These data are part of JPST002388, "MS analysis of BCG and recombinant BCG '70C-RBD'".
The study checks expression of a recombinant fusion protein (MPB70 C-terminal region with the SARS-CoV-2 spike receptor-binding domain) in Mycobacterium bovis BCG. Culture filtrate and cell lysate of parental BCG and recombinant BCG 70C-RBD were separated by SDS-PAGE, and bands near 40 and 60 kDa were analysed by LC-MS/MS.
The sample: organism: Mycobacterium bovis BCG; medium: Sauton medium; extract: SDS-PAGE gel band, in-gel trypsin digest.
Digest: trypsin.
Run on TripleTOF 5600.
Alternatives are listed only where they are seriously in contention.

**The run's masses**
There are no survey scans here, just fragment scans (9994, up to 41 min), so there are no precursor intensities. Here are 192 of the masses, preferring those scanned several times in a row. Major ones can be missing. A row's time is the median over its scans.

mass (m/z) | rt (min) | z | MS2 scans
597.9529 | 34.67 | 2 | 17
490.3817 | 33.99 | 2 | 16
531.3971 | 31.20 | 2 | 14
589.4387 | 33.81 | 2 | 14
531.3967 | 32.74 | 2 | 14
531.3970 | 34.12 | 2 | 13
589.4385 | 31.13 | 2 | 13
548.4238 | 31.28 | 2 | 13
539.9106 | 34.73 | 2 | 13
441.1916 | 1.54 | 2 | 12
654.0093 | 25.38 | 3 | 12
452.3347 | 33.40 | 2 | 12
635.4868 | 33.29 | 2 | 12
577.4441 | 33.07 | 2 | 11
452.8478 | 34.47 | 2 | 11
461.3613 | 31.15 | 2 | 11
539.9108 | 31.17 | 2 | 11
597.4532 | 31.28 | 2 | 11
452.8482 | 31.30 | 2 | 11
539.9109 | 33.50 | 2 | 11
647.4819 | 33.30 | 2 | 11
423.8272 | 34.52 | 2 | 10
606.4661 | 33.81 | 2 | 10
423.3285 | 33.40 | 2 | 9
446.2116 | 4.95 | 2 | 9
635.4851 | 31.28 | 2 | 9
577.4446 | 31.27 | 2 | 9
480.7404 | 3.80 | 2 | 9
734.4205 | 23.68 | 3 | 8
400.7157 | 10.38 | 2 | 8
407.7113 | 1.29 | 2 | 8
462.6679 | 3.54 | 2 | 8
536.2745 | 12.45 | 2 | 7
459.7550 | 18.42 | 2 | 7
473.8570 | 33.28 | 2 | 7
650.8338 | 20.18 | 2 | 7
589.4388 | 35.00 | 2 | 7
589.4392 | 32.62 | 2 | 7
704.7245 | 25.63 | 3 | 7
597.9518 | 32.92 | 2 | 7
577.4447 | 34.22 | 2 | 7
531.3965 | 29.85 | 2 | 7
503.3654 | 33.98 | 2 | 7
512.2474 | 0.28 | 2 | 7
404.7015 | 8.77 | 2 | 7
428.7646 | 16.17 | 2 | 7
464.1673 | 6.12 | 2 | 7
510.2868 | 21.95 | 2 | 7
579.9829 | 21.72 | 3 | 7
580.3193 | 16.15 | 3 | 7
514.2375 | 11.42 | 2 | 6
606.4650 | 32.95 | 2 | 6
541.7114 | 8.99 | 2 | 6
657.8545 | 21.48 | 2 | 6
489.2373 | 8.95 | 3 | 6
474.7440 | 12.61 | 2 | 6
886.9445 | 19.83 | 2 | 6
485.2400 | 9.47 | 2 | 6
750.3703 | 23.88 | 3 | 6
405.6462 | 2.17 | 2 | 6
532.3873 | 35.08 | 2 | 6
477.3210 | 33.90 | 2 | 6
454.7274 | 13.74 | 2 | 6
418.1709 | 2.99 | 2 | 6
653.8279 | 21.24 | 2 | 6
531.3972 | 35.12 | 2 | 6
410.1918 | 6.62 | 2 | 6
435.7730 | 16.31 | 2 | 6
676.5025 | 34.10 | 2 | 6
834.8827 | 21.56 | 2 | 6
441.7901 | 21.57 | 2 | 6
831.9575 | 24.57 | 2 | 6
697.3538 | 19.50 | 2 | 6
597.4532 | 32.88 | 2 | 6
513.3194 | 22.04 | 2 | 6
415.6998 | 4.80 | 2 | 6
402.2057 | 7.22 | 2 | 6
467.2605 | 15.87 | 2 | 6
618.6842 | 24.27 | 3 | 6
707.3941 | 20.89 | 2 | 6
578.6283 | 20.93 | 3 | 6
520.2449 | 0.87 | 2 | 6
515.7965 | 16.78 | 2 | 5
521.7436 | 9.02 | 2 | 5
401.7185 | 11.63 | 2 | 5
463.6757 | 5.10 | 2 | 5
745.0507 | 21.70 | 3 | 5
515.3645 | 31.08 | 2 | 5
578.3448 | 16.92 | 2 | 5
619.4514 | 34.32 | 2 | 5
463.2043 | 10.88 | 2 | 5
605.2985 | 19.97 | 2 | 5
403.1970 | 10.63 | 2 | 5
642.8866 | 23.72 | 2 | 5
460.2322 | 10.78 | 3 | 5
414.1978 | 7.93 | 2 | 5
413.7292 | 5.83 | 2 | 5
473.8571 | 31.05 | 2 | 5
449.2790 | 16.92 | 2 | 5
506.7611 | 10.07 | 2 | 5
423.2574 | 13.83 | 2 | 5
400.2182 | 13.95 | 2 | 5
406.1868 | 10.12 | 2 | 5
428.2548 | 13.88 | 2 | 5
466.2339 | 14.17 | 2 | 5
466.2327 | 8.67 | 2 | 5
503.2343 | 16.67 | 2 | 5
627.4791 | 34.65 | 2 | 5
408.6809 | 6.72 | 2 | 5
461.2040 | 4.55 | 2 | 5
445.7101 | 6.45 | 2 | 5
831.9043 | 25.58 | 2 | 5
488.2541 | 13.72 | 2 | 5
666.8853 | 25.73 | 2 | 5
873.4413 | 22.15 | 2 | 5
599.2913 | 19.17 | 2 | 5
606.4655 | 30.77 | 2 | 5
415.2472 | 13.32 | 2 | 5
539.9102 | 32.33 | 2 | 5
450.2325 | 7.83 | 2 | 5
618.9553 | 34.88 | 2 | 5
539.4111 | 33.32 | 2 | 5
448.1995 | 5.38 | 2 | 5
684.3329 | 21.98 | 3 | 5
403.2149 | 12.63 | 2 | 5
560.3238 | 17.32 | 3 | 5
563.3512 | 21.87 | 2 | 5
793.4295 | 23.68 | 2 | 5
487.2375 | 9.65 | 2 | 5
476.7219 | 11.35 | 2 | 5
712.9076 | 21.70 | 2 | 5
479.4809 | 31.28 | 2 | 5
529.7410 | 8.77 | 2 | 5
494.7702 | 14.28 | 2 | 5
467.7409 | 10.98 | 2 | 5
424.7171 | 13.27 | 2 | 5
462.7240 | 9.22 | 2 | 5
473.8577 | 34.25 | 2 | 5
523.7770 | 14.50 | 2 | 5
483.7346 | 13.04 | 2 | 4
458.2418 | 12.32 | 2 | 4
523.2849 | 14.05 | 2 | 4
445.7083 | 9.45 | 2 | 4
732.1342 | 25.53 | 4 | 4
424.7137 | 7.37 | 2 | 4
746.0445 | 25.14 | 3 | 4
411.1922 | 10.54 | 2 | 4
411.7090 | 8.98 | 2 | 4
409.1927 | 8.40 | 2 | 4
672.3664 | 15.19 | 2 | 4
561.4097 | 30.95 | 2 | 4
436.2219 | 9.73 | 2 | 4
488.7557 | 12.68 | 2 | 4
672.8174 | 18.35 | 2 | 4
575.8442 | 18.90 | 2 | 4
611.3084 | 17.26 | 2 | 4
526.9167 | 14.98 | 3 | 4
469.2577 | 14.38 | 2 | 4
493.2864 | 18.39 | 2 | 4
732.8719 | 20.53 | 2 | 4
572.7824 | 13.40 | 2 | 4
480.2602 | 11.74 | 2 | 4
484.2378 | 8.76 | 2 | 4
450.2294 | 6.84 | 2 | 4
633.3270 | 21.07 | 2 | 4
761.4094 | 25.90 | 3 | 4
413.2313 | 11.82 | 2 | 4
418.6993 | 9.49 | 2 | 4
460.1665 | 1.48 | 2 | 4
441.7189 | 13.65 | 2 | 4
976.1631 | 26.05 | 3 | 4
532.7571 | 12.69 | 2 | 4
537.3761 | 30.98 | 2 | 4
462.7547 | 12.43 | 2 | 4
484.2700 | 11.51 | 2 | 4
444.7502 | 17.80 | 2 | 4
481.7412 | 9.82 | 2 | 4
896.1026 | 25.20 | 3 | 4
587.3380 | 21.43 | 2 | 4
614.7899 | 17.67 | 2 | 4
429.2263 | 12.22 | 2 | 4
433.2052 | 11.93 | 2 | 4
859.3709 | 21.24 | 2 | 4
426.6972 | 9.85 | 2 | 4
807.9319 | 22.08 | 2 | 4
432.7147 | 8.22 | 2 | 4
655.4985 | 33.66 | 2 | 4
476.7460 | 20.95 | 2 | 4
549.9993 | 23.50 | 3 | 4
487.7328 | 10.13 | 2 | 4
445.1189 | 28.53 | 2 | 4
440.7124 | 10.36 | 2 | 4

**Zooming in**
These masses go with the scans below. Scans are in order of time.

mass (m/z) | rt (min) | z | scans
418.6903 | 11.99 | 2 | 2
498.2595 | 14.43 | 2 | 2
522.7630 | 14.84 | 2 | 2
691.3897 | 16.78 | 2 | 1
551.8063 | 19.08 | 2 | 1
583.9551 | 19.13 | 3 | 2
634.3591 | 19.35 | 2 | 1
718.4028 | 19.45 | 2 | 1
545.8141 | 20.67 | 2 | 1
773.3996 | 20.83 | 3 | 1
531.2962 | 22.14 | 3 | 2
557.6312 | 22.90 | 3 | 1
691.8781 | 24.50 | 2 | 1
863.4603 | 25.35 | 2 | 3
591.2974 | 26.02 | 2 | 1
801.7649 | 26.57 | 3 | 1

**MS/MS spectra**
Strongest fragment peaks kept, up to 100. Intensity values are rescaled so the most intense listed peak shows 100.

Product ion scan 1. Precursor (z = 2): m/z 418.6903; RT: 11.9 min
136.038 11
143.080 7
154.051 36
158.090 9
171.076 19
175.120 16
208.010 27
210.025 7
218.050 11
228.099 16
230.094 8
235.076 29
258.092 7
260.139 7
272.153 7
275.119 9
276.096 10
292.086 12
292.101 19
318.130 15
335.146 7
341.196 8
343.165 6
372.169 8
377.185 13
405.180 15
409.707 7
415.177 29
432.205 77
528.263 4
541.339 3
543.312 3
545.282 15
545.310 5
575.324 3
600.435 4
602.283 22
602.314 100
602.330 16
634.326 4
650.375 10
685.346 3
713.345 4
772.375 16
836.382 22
Assigned peaks: {"y1-NH3": 158.090, "b2-CH4SO": 171.076, "y1": 175.120, "b3-CH4SO": 228.099, "int PC[Carbamidomethyl]-CO": 230.094, "b2": 235.076, "int PC[Carbamidomethyl]": 258.092, "b3": 292.101, "y2-NH3": 318.130, "y2": 335.146, "a4": 377.185, "b4": 405.180, "y3-NH3": 415.177, "y3": 432.205, "y4-NH3": 528.263, "y4": 545.282, "y5": 602.314, "y6-CH4SO": 685.346, "p": 836.382}
Match: SM[Oxidation]GIPC[Carbamidomethyl]R
Probability correct: 0.99

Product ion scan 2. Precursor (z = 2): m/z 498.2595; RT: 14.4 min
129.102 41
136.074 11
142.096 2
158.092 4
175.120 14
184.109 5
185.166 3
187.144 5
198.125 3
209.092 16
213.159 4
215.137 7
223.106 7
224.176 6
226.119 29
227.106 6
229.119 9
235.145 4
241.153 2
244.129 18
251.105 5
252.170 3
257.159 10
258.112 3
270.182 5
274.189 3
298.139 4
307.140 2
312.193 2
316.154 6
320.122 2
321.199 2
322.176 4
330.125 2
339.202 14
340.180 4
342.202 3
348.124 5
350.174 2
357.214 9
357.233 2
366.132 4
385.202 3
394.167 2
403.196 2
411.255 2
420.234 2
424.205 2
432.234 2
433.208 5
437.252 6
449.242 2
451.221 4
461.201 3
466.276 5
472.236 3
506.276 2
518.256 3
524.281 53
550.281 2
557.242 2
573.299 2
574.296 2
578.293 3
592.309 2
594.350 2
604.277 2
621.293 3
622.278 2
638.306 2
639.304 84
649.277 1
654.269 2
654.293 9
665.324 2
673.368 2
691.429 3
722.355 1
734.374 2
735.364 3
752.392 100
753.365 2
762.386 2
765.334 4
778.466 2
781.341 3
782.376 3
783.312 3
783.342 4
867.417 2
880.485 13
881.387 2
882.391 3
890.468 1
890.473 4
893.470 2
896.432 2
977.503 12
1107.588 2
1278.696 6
Assigned peaks: {"imm Y": 136.074, "y1-NH3": 158.092, "y1": 175.120, "int SY-CO": 223.106, "b2-H2O": 226.119, "b2-NH3": 227.106, "int LD": 229.119, "b2": 244.129, "int SY": 251.105, "y2-NH3": 257.159, "y2": 274.189, "int LDS-H2O": 298.139, "int LDS": 316.154, "b3-H2O": 339.202, "b3-NH3": 340.180, "int DSY-H2O": 348.124, "int SYV": 350.174, "b3": 357.214, "int DSY": 366.132, "y3-NH3": 420.234, "y7-NH3 2+": 432.234, "y3": 437.252, "b4": 472.236, "y4-H2O": 506.276, "y4": 524.281, "y5-H2O": 621.293, "y5-NH3": 622.278, "y5": 639.304, "b6": 722.355, "y6-H2O": 734.374, "y6-NH3": 735.364, "y6": 752.392, "y7": 880.485}
Match: DKLDSYVR
Probability correct: 0.99

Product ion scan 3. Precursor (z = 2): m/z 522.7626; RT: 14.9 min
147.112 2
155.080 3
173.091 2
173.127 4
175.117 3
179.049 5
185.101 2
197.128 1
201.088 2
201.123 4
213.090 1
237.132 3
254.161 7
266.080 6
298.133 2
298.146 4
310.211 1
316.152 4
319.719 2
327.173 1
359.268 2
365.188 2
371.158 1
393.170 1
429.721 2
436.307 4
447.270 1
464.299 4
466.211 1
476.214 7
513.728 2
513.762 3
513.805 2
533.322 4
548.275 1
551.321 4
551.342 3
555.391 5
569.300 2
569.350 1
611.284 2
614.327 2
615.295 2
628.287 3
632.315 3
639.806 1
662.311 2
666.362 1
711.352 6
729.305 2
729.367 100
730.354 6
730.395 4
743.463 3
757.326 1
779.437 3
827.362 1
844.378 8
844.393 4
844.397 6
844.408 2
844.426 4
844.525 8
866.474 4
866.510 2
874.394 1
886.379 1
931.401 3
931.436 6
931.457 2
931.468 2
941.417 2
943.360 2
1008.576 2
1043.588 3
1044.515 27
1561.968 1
Assigned peaks: {"a2": 173.127, "y1": 179.049, "b2": 201.123, "int DP": 213.090, "int PR": 254.161, "y2": 266.080, "b3-H2O": 298.146, "b3": 316.152, "y6 2+": 365.188, "int PRPL": 464.299, "y8 2+": 466.211, "y4": 476.214, "p-H2O 2+": 513.762, "int PRPLS": 551.321, "b5": 569.300, "y5-NH3": 615.295, "y5": 632.315, "b6": 666.362, "y6-H2O": 711.352, "y6": 729.367, "b7": 779.437, "y7-NH3": 827.362, "y7": 844.397, "b8": 866.474, "y8": 931.436, "p": 1044.515}
Match: LSDPRPLSC[Carbamidomethyl]
Probability correct: 0.90

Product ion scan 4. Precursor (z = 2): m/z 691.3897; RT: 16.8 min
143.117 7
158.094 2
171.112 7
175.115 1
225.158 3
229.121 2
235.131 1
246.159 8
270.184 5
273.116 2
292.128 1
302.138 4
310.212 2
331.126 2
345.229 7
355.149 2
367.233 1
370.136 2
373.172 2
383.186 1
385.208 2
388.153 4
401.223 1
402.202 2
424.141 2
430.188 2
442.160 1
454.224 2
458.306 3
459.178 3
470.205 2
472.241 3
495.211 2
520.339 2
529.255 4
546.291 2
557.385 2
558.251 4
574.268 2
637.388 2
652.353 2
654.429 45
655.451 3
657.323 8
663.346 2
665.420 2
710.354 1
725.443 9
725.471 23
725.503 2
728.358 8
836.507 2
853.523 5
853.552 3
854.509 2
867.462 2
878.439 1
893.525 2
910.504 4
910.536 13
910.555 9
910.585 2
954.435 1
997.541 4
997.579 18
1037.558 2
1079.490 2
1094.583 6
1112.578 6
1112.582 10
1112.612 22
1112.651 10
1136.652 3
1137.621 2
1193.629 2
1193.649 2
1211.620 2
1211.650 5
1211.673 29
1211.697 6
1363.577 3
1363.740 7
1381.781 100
Assigned peaks: {"a2": 143.117, "y1-NH3": 158.094, "b2": 171.112, "y1": 175.115, "y2-NH3": 229.121, "y2": 246.159, "b3": 270.184, "int SGQ": 273.116, "int VN[Deamidated]S": 302.138, "int PVI": 310.212, "y3": 345.229, "b4": 385.208, "b5-H2O": 454.224, "y4": 458.306, "b5": 472.241, "b6": 529.255, "y5": 557.385, "y6-NH3": 637.388, "y6": 654.429, "b7": 657.323, "b8-H2O": 710.354, "y7": 725.471, "b8": 728.358, "y8-NH3": 836.507, "y8": 853.523, "y9-NH3": 893.525, "y9": 910.555, "y10": 997.579, "b11": 1037.558, "y11-H2O": 1094.583, "y11": 1112.612, "b12": 1136.652, "y12-H2O": 1193.649, "y12": 1211.673, "p": 1381.781}
Match: AVVN[Deamidated]SGQAPVIVAR
Probability correct: 0.99

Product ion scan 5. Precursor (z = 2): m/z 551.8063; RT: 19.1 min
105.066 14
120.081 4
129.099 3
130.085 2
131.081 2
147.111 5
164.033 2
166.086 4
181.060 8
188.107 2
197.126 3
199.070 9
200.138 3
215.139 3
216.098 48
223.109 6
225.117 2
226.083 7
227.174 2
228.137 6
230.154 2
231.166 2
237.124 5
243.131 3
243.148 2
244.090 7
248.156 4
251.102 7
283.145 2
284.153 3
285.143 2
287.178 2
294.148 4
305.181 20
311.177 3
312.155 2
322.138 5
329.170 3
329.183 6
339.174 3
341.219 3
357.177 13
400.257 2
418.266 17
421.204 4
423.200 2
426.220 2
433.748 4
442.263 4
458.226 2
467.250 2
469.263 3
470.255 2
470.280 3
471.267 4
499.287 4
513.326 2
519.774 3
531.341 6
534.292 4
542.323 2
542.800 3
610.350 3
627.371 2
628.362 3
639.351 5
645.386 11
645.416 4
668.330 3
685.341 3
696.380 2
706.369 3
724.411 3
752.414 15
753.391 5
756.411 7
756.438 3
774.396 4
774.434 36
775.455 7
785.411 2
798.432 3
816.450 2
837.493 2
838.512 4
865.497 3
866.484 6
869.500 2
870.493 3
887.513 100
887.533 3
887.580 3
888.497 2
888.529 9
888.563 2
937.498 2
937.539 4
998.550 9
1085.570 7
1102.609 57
Assigned peaks: {"y1-H2O": 129.099, "y1-NH3": 130.085, "y1": 147.111, "a2": 188.107, "b2-NH3": 199.070, "int NL-CO": 200.138, "int IE-CO": 215.139, "b2": 216.098, "int EN-H2O": 226.083, "int LL": 227.174, "int NL": 228.137, "y2-H2O": 230.154, "int IE": 243.131, "int EN": 244.090, "y2": 248.156, "y3-H2O": 287.178, "y3": 305.181, "b3-H2O": 311.177, "b3-NH3": 312.155, "b3": 329.183, "int NLL": 341.219, "int IEN": 357.177, "y4-H2O": 400.257, "y4": 418.266, "b4": 458.226, "int IENL": 470.255, "y9-H2O 2+": 499.287, "y5-H2O": 513.326, "y5": 531.341, "p-H2O 2+": 542.800, "y6-H2O": 627.371, "y6-NH3": 628.362, "y6": 645.386, "b6-NH3": 668.330, "b6": 685.341, "y7-H2O": 756.438, "y7": 774.434, "b7": 798.432, "y8-H2O": 869.500, "y8-NH3": 870.493, "y8": 887.513, "y9-NH3": 998.550, "p": 1102.609}
Match: SQIENLLGTK
Probability correct: 0.99

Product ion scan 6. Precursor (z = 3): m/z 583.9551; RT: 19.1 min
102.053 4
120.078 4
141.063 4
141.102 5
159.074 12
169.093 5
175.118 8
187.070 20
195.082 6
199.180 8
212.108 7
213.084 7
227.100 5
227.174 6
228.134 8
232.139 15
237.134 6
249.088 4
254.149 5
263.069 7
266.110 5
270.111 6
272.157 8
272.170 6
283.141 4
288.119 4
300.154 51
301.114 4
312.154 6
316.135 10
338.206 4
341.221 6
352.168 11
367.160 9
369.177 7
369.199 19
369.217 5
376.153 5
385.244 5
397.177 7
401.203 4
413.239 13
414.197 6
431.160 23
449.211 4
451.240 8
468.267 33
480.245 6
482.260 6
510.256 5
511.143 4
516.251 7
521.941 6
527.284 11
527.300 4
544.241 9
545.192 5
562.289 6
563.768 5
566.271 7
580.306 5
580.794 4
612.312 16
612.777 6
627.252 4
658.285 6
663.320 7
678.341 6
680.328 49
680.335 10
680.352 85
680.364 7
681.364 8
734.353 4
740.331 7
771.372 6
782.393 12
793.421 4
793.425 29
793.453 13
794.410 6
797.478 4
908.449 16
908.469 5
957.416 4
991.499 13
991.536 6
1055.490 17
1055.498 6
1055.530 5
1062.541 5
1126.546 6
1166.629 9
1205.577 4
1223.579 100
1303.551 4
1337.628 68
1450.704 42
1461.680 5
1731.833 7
Assigned peaks: {"imm E": 102.053, "int PA-CO": 141.102, "a2": 159.074, "int PA": 169.093, "y1": 175.118, "b2": 187.070, "int IL-CO": 199.180, "int PD": 213.084, "int IL": 227.174, "int LN": 228.134, "y2": 232.139, "int VH": 237.134, "int M[Oxidation]D": 263.069, "a3": 272.157, "y5-H2O 2+": 283.141, "b3": 300.154, "int PDV": 312.154, "int PAM[Oxidation]": 316.135, "int ILN": 341.221, "y3-NH3": 352.168, "y3": 369.199, "int M[Oxidation]DL": 376.153, "a4": 385.244, "b4": 413.239, "int PAM[Oxidation]D": 431.160, "int PDVH": 449.211, "y4-NH3": 451.240, "y4": 468.267, "b5-NH3": 510.256, "y14 3+": 521.941, "b5": 527.284, "int PAM[Oxidation]DL": 544.241, "y10 2+": 563.768, "y5-NH3": 566.271, "y6-NH3": 663.320, "b7-NH3": 678.341, "y6": 680.352, "y6 iso1": 681.364, "y14 2+": 782.393, "y7": 793.425, "y8": 908.449, "b9": 957.416, "y9-CH4SO": 991.499, "y9": 1055.490, "y10-CH4SO": 1062.541, "y10": 1126.546, "y11-H2O": 1205.577, "y11": 1223.579, "y12": 1337.628, "y13": 1450.704}
Match: GEILNPAM[Oxidation]DLPDVHGR
Probability correct: 0.99

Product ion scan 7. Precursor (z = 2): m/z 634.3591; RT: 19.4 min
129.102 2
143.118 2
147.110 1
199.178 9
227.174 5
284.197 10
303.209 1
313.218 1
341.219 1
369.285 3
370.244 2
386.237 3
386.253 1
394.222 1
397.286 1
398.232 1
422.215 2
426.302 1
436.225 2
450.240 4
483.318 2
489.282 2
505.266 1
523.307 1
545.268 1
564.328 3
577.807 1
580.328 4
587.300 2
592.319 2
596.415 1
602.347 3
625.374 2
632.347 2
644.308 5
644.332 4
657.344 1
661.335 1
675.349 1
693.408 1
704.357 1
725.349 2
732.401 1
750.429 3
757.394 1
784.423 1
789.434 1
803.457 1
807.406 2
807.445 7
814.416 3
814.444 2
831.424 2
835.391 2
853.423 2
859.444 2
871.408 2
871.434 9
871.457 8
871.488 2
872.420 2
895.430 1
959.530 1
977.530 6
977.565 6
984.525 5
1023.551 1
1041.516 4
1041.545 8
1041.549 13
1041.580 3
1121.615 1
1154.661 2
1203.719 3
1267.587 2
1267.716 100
Assigned peaks: {"y1-H2O": 129.102, "y1": 147.110, "a2": 199.178, "b2": 227.174, "b3": 284.197, "y3": 303.209, "int IGLG": 341.219, "a4": 369.285, "y4-CH4SO": 386.237, "b4": 397.286, "y9 2+": 436.225, "y4": 450.240, "y12 2+": 577.807, "y6-CH4SO": 580.328, "y5": 587.300, "p-H2O 2+": 625.374, "y6": 644.308, "y7-CH4SO": 693.408, "y8-CH4SO": 750.429, "y7": 757.394, "y9-CH4SO": 807.445, "y8": 814.416, "y9": 871.457, "y10": 984.525, "y11": 1041.549, "b12": 1121.615, "y12": 1154.661, "p": 1267.716}
Match: IIGLGGLGHM[Oxidation]GVK
Probability correct: 0.99

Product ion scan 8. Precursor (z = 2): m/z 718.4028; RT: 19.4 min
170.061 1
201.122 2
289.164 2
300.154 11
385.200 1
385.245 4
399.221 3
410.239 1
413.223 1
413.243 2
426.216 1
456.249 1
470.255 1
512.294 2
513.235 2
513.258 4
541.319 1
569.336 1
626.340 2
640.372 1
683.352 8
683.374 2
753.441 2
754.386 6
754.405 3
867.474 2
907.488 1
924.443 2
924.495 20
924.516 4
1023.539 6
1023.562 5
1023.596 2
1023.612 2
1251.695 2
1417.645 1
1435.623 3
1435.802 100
Assigned peaks: {"y2": 289.164, "b3": 300.154, "int DIVG": 385.200, "a4": 385.245, "int ADIV": 399.221, "b4": 413.243, "y3": 426.216, "b5": 512.294, "y4": 513.258, "b6": 569.336, "y5": 626.340, "y6": 683.352, "b8": 753.441, "y7": 754.386, "y8": 867.474, "y9-NH3": 907.488, "y9": 924.495, "y10": 1023.562, "y12": 1251.695, "p": 1435.802}
Match: IADIVGLAGISHNR
Probability correct: 0.99

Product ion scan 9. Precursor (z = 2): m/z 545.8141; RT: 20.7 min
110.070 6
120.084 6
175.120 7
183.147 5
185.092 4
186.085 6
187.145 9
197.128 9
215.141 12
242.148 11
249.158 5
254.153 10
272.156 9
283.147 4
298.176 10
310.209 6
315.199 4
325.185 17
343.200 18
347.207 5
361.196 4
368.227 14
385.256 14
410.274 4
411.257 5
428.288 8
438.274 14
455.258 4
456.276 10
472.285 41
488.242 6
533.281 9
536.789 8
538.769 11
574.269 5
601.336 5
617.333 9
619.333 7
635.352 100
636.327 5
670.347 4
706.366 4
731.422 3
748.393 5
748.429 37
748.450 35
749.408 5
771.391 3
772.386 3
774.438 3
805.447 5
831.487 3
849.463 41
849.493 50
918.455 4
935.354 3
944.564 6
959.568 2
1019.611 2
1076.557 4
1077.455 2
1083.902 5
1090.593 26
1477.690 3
Assigned peaks: {"y1": 175.120, "int SP": 185.092, "int IT-CO": 187.145, "int IT-H2O": 197.128, "int IT": 215.141, "b3": 242.148, "int GIT-H2O": 254.153, "int GIT": 272.156, "int SPL": 298.176, "a4": 315.199, "b4-H2O": 325.185, "b4": 343.200, "y3-NH3": 368.227, "y3": 385.256, "a5": 428.288, "b5-H2O": 438.274, "y4-NH3": 455.258, "b5": 456.276, "y4": 472.285, "b6-H2O": 601.336, "y5-H2O": 617.333, "b6": 619.333, "y5": 635.352, "b7": 706.366, "y6-NH3": 731.422, "y6": 748.429, "y7-H2O": 831.487, "y7": 849.493, "y8-H2O": 944.564, "y9": 1019.611}
Match: AGITLYSPLR
Probability correct: 0.99

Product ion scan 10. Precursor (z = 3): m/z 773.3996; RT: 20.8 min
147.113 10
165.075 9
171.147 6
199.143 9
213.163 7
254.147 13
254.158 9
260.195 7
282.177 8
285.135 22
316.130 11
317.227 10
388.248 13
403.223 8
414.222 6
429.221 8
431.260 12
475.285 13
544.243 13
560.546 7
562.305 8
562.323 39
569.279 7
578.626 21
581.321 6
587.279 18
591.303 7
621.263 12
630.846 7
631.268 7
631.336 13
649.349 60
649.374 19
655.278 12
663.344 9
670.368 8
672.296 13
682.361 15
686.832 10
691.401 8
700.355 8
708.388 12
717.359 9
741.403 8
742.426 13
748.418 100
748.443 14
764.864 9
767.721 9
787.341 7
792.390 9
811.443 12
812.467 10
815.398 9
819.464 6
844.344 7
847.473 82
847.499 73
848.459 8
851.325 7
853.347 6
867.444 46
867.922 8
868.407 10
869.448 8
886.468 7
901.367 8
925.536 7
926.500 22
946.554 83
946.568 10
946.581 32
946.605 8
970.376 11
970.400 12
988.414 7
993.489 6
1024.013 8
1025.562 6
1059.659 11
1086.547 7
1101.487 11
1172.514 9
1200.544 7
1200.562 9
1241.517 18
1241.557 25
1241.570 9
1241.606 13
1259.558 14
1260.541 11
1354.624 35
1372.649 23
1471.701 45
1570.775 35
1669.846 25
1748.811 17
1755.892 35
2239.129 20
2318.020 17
Assigned peaks: {"y1": 147.113, "int VV-CO": 171.147, "int VV": 199.143, "int IV": 213.163, "b3-H2O": 254.147, "y2": 260.195, "int PAM[Oxidation]": 316.130, "y3": 317.227, "y4": 388.248, "int PAM[Oxidation]I": 429.221, "y5": 475.285, "int PAM[Oxidation]ID": 544.243, "y6": 562.323, "b6-H2O": 569.279, "b6": 587.279, "y14 2+": 630.846, "y7-H2O": 631.336, "y7": 649.349, "b7-H2O": 682.361, "b7": 700.355, "y16-NH3 2+": 708.388, "y8": 748.418, "p-NH3 3+": 767.721, "b8": 815.398, "y9": 847.499, "b9-H2O": 868.407, "y10": 946.554, "y22 2+": 1024.013, "y11": 1059.659, "b13": 1172.514, "b14-H2O": 1241.557, "b14": 1259.558, "b14 iso1": 1260.541, "b15-H2O": 1354.624, "b15": 1372.649, "b16": 1471.701, "b17": 1570.775, "b18": 1669.846}
Match: ATVPAM[Oxidation]IDAGN[Deamidated]GGSIVVVSSSAGLK
Probability correct: 0.95

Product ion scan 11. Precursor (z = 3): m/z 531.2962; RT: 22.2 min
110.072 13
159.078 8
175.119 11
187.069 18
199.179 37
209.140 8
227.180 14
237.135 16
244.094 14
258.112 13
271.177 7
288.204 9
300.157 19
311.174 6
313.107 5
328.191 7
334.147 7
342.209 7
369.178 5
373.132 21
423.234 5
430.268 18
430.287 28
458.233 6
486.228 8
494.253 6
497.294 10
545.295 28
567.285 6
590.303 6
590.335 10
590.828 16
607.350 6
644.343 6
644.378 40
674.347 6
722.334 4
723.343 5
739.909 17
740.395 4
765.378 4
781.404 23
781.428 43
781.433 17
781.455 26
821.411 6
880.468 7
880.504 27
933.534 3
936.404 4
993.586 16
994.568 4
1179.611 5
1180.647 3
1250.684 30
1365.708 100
Assigned peaks: {"imm H": 110.072, "int DA-CO": 159.078, "y1": 175.119, "int DA": 187.069, "a2": 199.179, "int VH-CO": 209.140, "b2": 227.180, "int VH": 237.135, "int DAG": 244.094, "int AGE": 258.112, "y2-NH3": 271.177, "y2": 288.204, "int LDA": 300.157, "b3": 342.209, "int DAGE": 373.132, "y4": 430.287, "y9 2+": 497.294, "y5": 545.295, "y11 2+": 590.335, "y6": 644.378, "y13-H2O 2+": 674.347, "y14 2+": 739.909, "y7": 781.433, "y8": 880.504, "y9": 993.586, "y11": 1179.611, "y12": 1250.684, "y13": 1365.708}
Match: LLDAGELVHVDAALR
Probability correct: 0.99

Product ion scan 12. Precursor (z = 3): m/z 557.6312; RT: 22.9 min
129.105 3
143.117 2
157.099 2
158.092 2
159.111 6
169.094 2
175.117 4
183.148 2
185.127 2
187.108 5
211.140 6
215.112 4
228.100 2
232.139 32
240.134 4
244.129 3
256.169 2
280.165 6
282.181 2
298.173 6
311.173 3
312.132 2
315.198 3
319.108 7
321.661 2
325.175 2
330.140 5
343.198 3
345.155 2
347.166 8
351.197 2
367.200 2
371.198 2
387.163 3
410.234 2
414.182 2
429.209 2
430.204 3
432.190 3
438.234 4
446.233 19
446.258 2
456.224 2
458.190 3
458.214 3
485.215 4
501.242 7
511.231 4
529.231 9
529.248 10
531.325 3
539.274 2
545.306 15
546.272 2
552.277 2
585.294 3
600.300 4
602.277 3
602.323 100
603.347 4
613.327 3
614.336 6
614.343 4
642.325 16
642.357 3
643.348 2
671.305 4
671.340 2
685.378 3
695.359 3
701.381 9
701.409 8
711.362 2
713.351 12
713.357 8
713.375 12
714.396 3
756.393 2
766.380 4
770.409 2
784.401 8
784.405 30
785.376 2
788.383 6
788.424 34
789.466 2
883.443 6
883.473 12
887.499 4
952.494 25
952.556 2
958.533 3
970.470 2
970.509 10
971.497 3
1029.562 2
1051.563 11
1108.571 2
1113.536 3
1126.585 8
Assigned peaks: none
Match: no confident match

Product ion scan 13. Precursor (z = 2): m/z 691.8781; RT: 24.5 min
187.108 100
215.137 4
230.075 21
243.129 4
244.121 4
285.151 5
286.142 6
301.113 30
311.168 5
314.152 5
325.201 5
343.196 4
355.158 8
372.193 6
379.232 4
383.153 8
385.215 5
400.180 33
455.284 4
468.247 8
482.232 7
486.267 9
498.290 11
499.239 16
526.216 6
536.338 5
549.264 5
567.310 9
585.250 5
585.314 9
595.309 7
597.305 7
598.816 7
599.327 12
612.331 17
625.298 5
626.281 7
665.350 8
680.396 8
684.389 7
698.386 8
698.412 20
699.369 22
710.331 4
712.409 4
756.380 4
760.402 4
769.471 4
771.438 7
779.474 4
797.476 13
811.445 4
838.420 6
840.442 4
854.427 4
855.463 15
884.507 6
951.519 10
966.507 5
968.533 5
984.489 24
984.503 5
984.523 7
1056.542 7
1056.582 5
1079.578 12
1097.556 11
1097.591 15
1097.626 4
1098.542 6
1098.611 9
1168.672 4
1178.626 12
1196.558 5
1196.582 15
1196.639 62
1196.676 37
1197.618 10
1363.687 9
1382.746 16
Assigned peaks: {"y2": 187.108, "int EL-CO": 215.137, "b2": 230.075, "int EL": 243.129, "int NAV": 285.151, "int GVE": 286.142, "b3": 301.113, "a4": 372.193, "b4-NH3": 383.153, "b4": 400.180, "b5-NH3": 482.232, "b5": 499.239, "b6-NH3": 595.309, "b6": 612.331, "y7": 684.389, "b7": 699.369, "b8": 756.380, "y8": 771.438, "b9-NH3": 838.420, "b9": 855.463, "y9": 884.507, "b10-H2O": 966.507, "b10": 984.503, "b11-H2O": 1079.578, "b11": 1097.591, "b11 iso1": 1098.611, "b12-H2O": 1178.626, "b12": 1196.639, "p": 1382.746}
Match: DNAVVLSGVELVPA
Probability correct: 0.99

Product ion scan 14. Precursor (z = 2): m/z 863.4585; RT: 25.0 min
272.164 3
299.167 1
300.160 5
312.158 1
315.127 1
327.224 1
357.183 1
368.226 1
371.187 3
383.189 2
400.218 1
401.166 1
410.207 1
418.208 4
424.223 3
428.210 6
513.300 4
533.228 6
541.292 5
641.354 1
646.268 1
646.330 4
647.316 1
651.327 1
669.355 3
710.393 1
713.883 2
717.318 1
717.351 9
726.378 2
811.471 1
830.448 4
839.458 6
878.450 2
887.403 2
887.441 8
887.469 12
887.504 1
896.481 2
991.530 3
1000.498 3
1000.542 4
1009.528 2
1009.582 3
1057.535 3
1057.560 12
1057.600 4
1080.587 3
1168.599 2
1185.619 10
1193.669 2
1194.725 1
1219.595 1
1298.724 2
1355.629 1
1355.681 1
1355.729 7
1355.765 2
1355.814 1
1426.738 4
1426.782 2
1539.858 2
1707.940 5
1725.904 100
Assigned peaks: {"a3": 272.164, "int GLQ": 299.167, "b3": 300.160, "b4": 371.187, "a5": 400.218, "y3-NH3": 401.166, "b5-H2O": 410.207, "y3": 418.208, "b5": 428.210, "a6": 513.300, "y4": 533.228, "b6": 541.292, "y12-NH3 2+": 641.354, "y5": 646.330, "b7-H2O": 651.327, "b7": 669.355, "y14 2+": 713.883, "y6": 717.351, "b8": 726.378, "a9": 811.471, "y7": 830.448, "b9": 839.458, "b10-H2O": 878.450, "y8": 887.469, "b10": 896.481, "b11-H2O": 991.530, "y9": 1000.542, "b11": 1009.582, "y10": 1057.560, "b12": 1080.587, "y11-NH3": 1168.599, "y11": 1185.619, "b13": 1193.669, "y12": 1298.724, "y13": 1355.729, "y14": 1426.782, "y15": 1539.858, "p": 1725.904}
Match: DALAGLQGLGIALDQDR
Probability correct: 0.99

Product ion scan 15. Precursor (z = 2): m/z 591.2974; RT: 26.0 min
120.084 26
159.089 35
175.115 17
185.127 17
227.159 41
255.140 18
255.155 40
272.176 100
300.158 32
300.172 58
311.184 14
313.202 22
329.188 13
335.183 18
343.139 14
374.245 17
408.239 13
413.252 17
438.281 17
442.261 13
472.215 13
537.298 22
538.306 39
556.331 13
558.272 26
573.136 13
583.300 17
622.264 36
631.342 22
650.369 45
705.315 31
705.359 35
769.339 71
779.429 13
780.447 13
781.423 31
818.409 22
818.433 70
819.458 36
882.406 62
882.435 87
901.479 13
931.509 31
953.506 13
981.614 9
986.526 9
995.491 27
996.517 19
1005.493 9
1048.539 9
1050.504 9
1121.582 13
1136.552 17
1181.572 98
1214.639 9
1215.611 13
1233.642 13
Assigned peaks: {"a1": 159.089, "y1": 175.115, "a2": 272.176, "b2": 300.172, "int LLF": 374.245, "b3": 413.252, "y4-CH4SO": 558.272, "y4": 622.264, "y5": 769.339, "y6-CH4SO": 818.433, "y6": 882.435, "y7-CH4SO": 931.509, "y7": 995.491, "p": 1181.572}
Match: WLLFNWM[Oxidation]R
Probability correct: 0.90

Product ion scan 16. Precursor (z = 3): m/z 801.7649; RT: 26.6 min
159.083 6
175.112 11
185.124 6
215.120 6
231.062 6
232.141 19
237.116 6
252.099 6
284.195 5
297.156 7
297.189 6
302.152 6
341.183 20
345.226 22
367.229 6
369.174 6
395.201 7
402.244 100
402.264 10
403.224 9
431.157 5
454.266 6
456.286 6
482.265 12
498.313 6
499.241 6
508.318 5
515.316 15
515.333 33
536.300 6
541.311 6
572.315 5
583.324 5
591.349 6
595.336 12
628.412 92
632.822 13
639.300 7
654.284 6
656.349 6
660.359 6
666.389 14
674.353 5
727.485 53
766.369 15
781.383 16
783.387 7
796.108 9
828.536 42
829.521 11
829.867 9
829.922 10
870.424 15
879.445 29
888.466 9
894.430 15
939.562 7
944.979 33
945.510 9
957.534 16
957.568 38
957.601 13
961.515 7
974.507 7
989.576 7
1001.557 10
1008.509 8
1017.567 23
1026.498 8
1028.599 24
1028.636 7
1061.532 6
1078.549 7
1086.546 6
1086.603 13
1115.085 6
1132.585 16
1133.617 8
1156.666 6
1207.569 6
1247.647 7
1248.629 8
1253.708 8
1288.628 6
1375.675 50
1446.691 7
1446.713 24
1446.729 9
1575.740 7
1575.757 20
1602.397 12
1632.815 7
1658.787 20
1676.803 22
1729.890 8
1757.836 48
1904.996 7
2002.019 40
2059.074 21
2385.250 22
Assigned peaks: {"y1": 175.112, "y2-NH3": 215.120, "int DD": 231.062, "y2": 232.141, "b3-H2O": 252.099, "int LLG": 284.195, "a4": 341.183, "y3": 345.226, "int GPVL": 367.229, "b4": 369.174, "y4": 402.244, "a5": 454.266, "b5": 482.265, "y5-NH3": 498.313, "y5": 515.333, "b6": 595.336, "y6": 628.412, "b7": 666.389, "y7": 727.485, "p-NH3 3+": 796.108, "y8": 828.536, "b16-H2O 2+": 829.922, "b17-H2O 2+": 879.445, "b17 2+": 888.466, "y9-H2O": 939.562, "b18 2+": 944.979, "y9": 957.568, "y18 2+": 961.515, "a10": 989.576, "b19 2+": 1001.557, "b10": 1017.567, "y10": 1028.599, "b21 2+": 1086.603, "b22 2+": 1115.085, "b11": 1132.585, "y11": 1156.666, "b12": 1247.647, "y12-H2O": 1253.708, "b13": 1375.675, "b14": 1446.729, "b15": 1575.757, "b16-H2O": 1658.787, "b16": 1676.803, "b17-H2O": 1757.836, "y18-NH3": 1904.996, "b19": 2002.019, "b20": 2059.074}
Match: DGPVLLAHTLDDQAETVLLGLGR
Probability correct: 0.99

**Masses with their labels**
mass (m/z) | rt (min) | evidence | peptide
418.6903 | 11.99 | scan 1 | SM[Oxidation]GIPC[Carbamidomethyl]R
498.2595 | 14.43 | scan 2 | DKLDSYVR
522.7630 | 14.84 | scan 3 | LSDPRPLSC[Carbamidomethyl]
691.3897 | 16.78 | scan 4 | AVVN[Deamidated]SGQAPVIVAR
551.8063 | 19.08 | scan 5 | SQIENLLGTK
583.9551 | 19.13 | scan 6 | GEILNPAM[Oxidation]DLPDVHGR
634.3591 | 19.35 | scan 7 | IIGLGGLGHM[Oxidation]GVK
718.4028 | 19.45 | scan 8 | IADIVGLAGISHNR
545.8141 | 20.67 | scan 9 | AGITLYSPLR
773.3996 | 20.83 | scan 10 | ATVPAM[Oxidation]IDAGN[Deamidated]GGSIVVVSSSAGLK
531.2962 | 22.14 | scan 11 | LLDAGELVHVDAALR
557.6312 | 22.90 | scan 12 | unknown
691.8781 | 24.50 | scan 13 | DNAVVLSGVELVPA
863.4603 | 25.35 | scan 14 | DALAGLQGLGIALDQDR
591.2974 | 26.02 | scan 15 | WLLFNWM[Oxidation]R
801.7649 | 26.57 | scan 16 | DGPVLLAHTLDDQAETVLLGLGR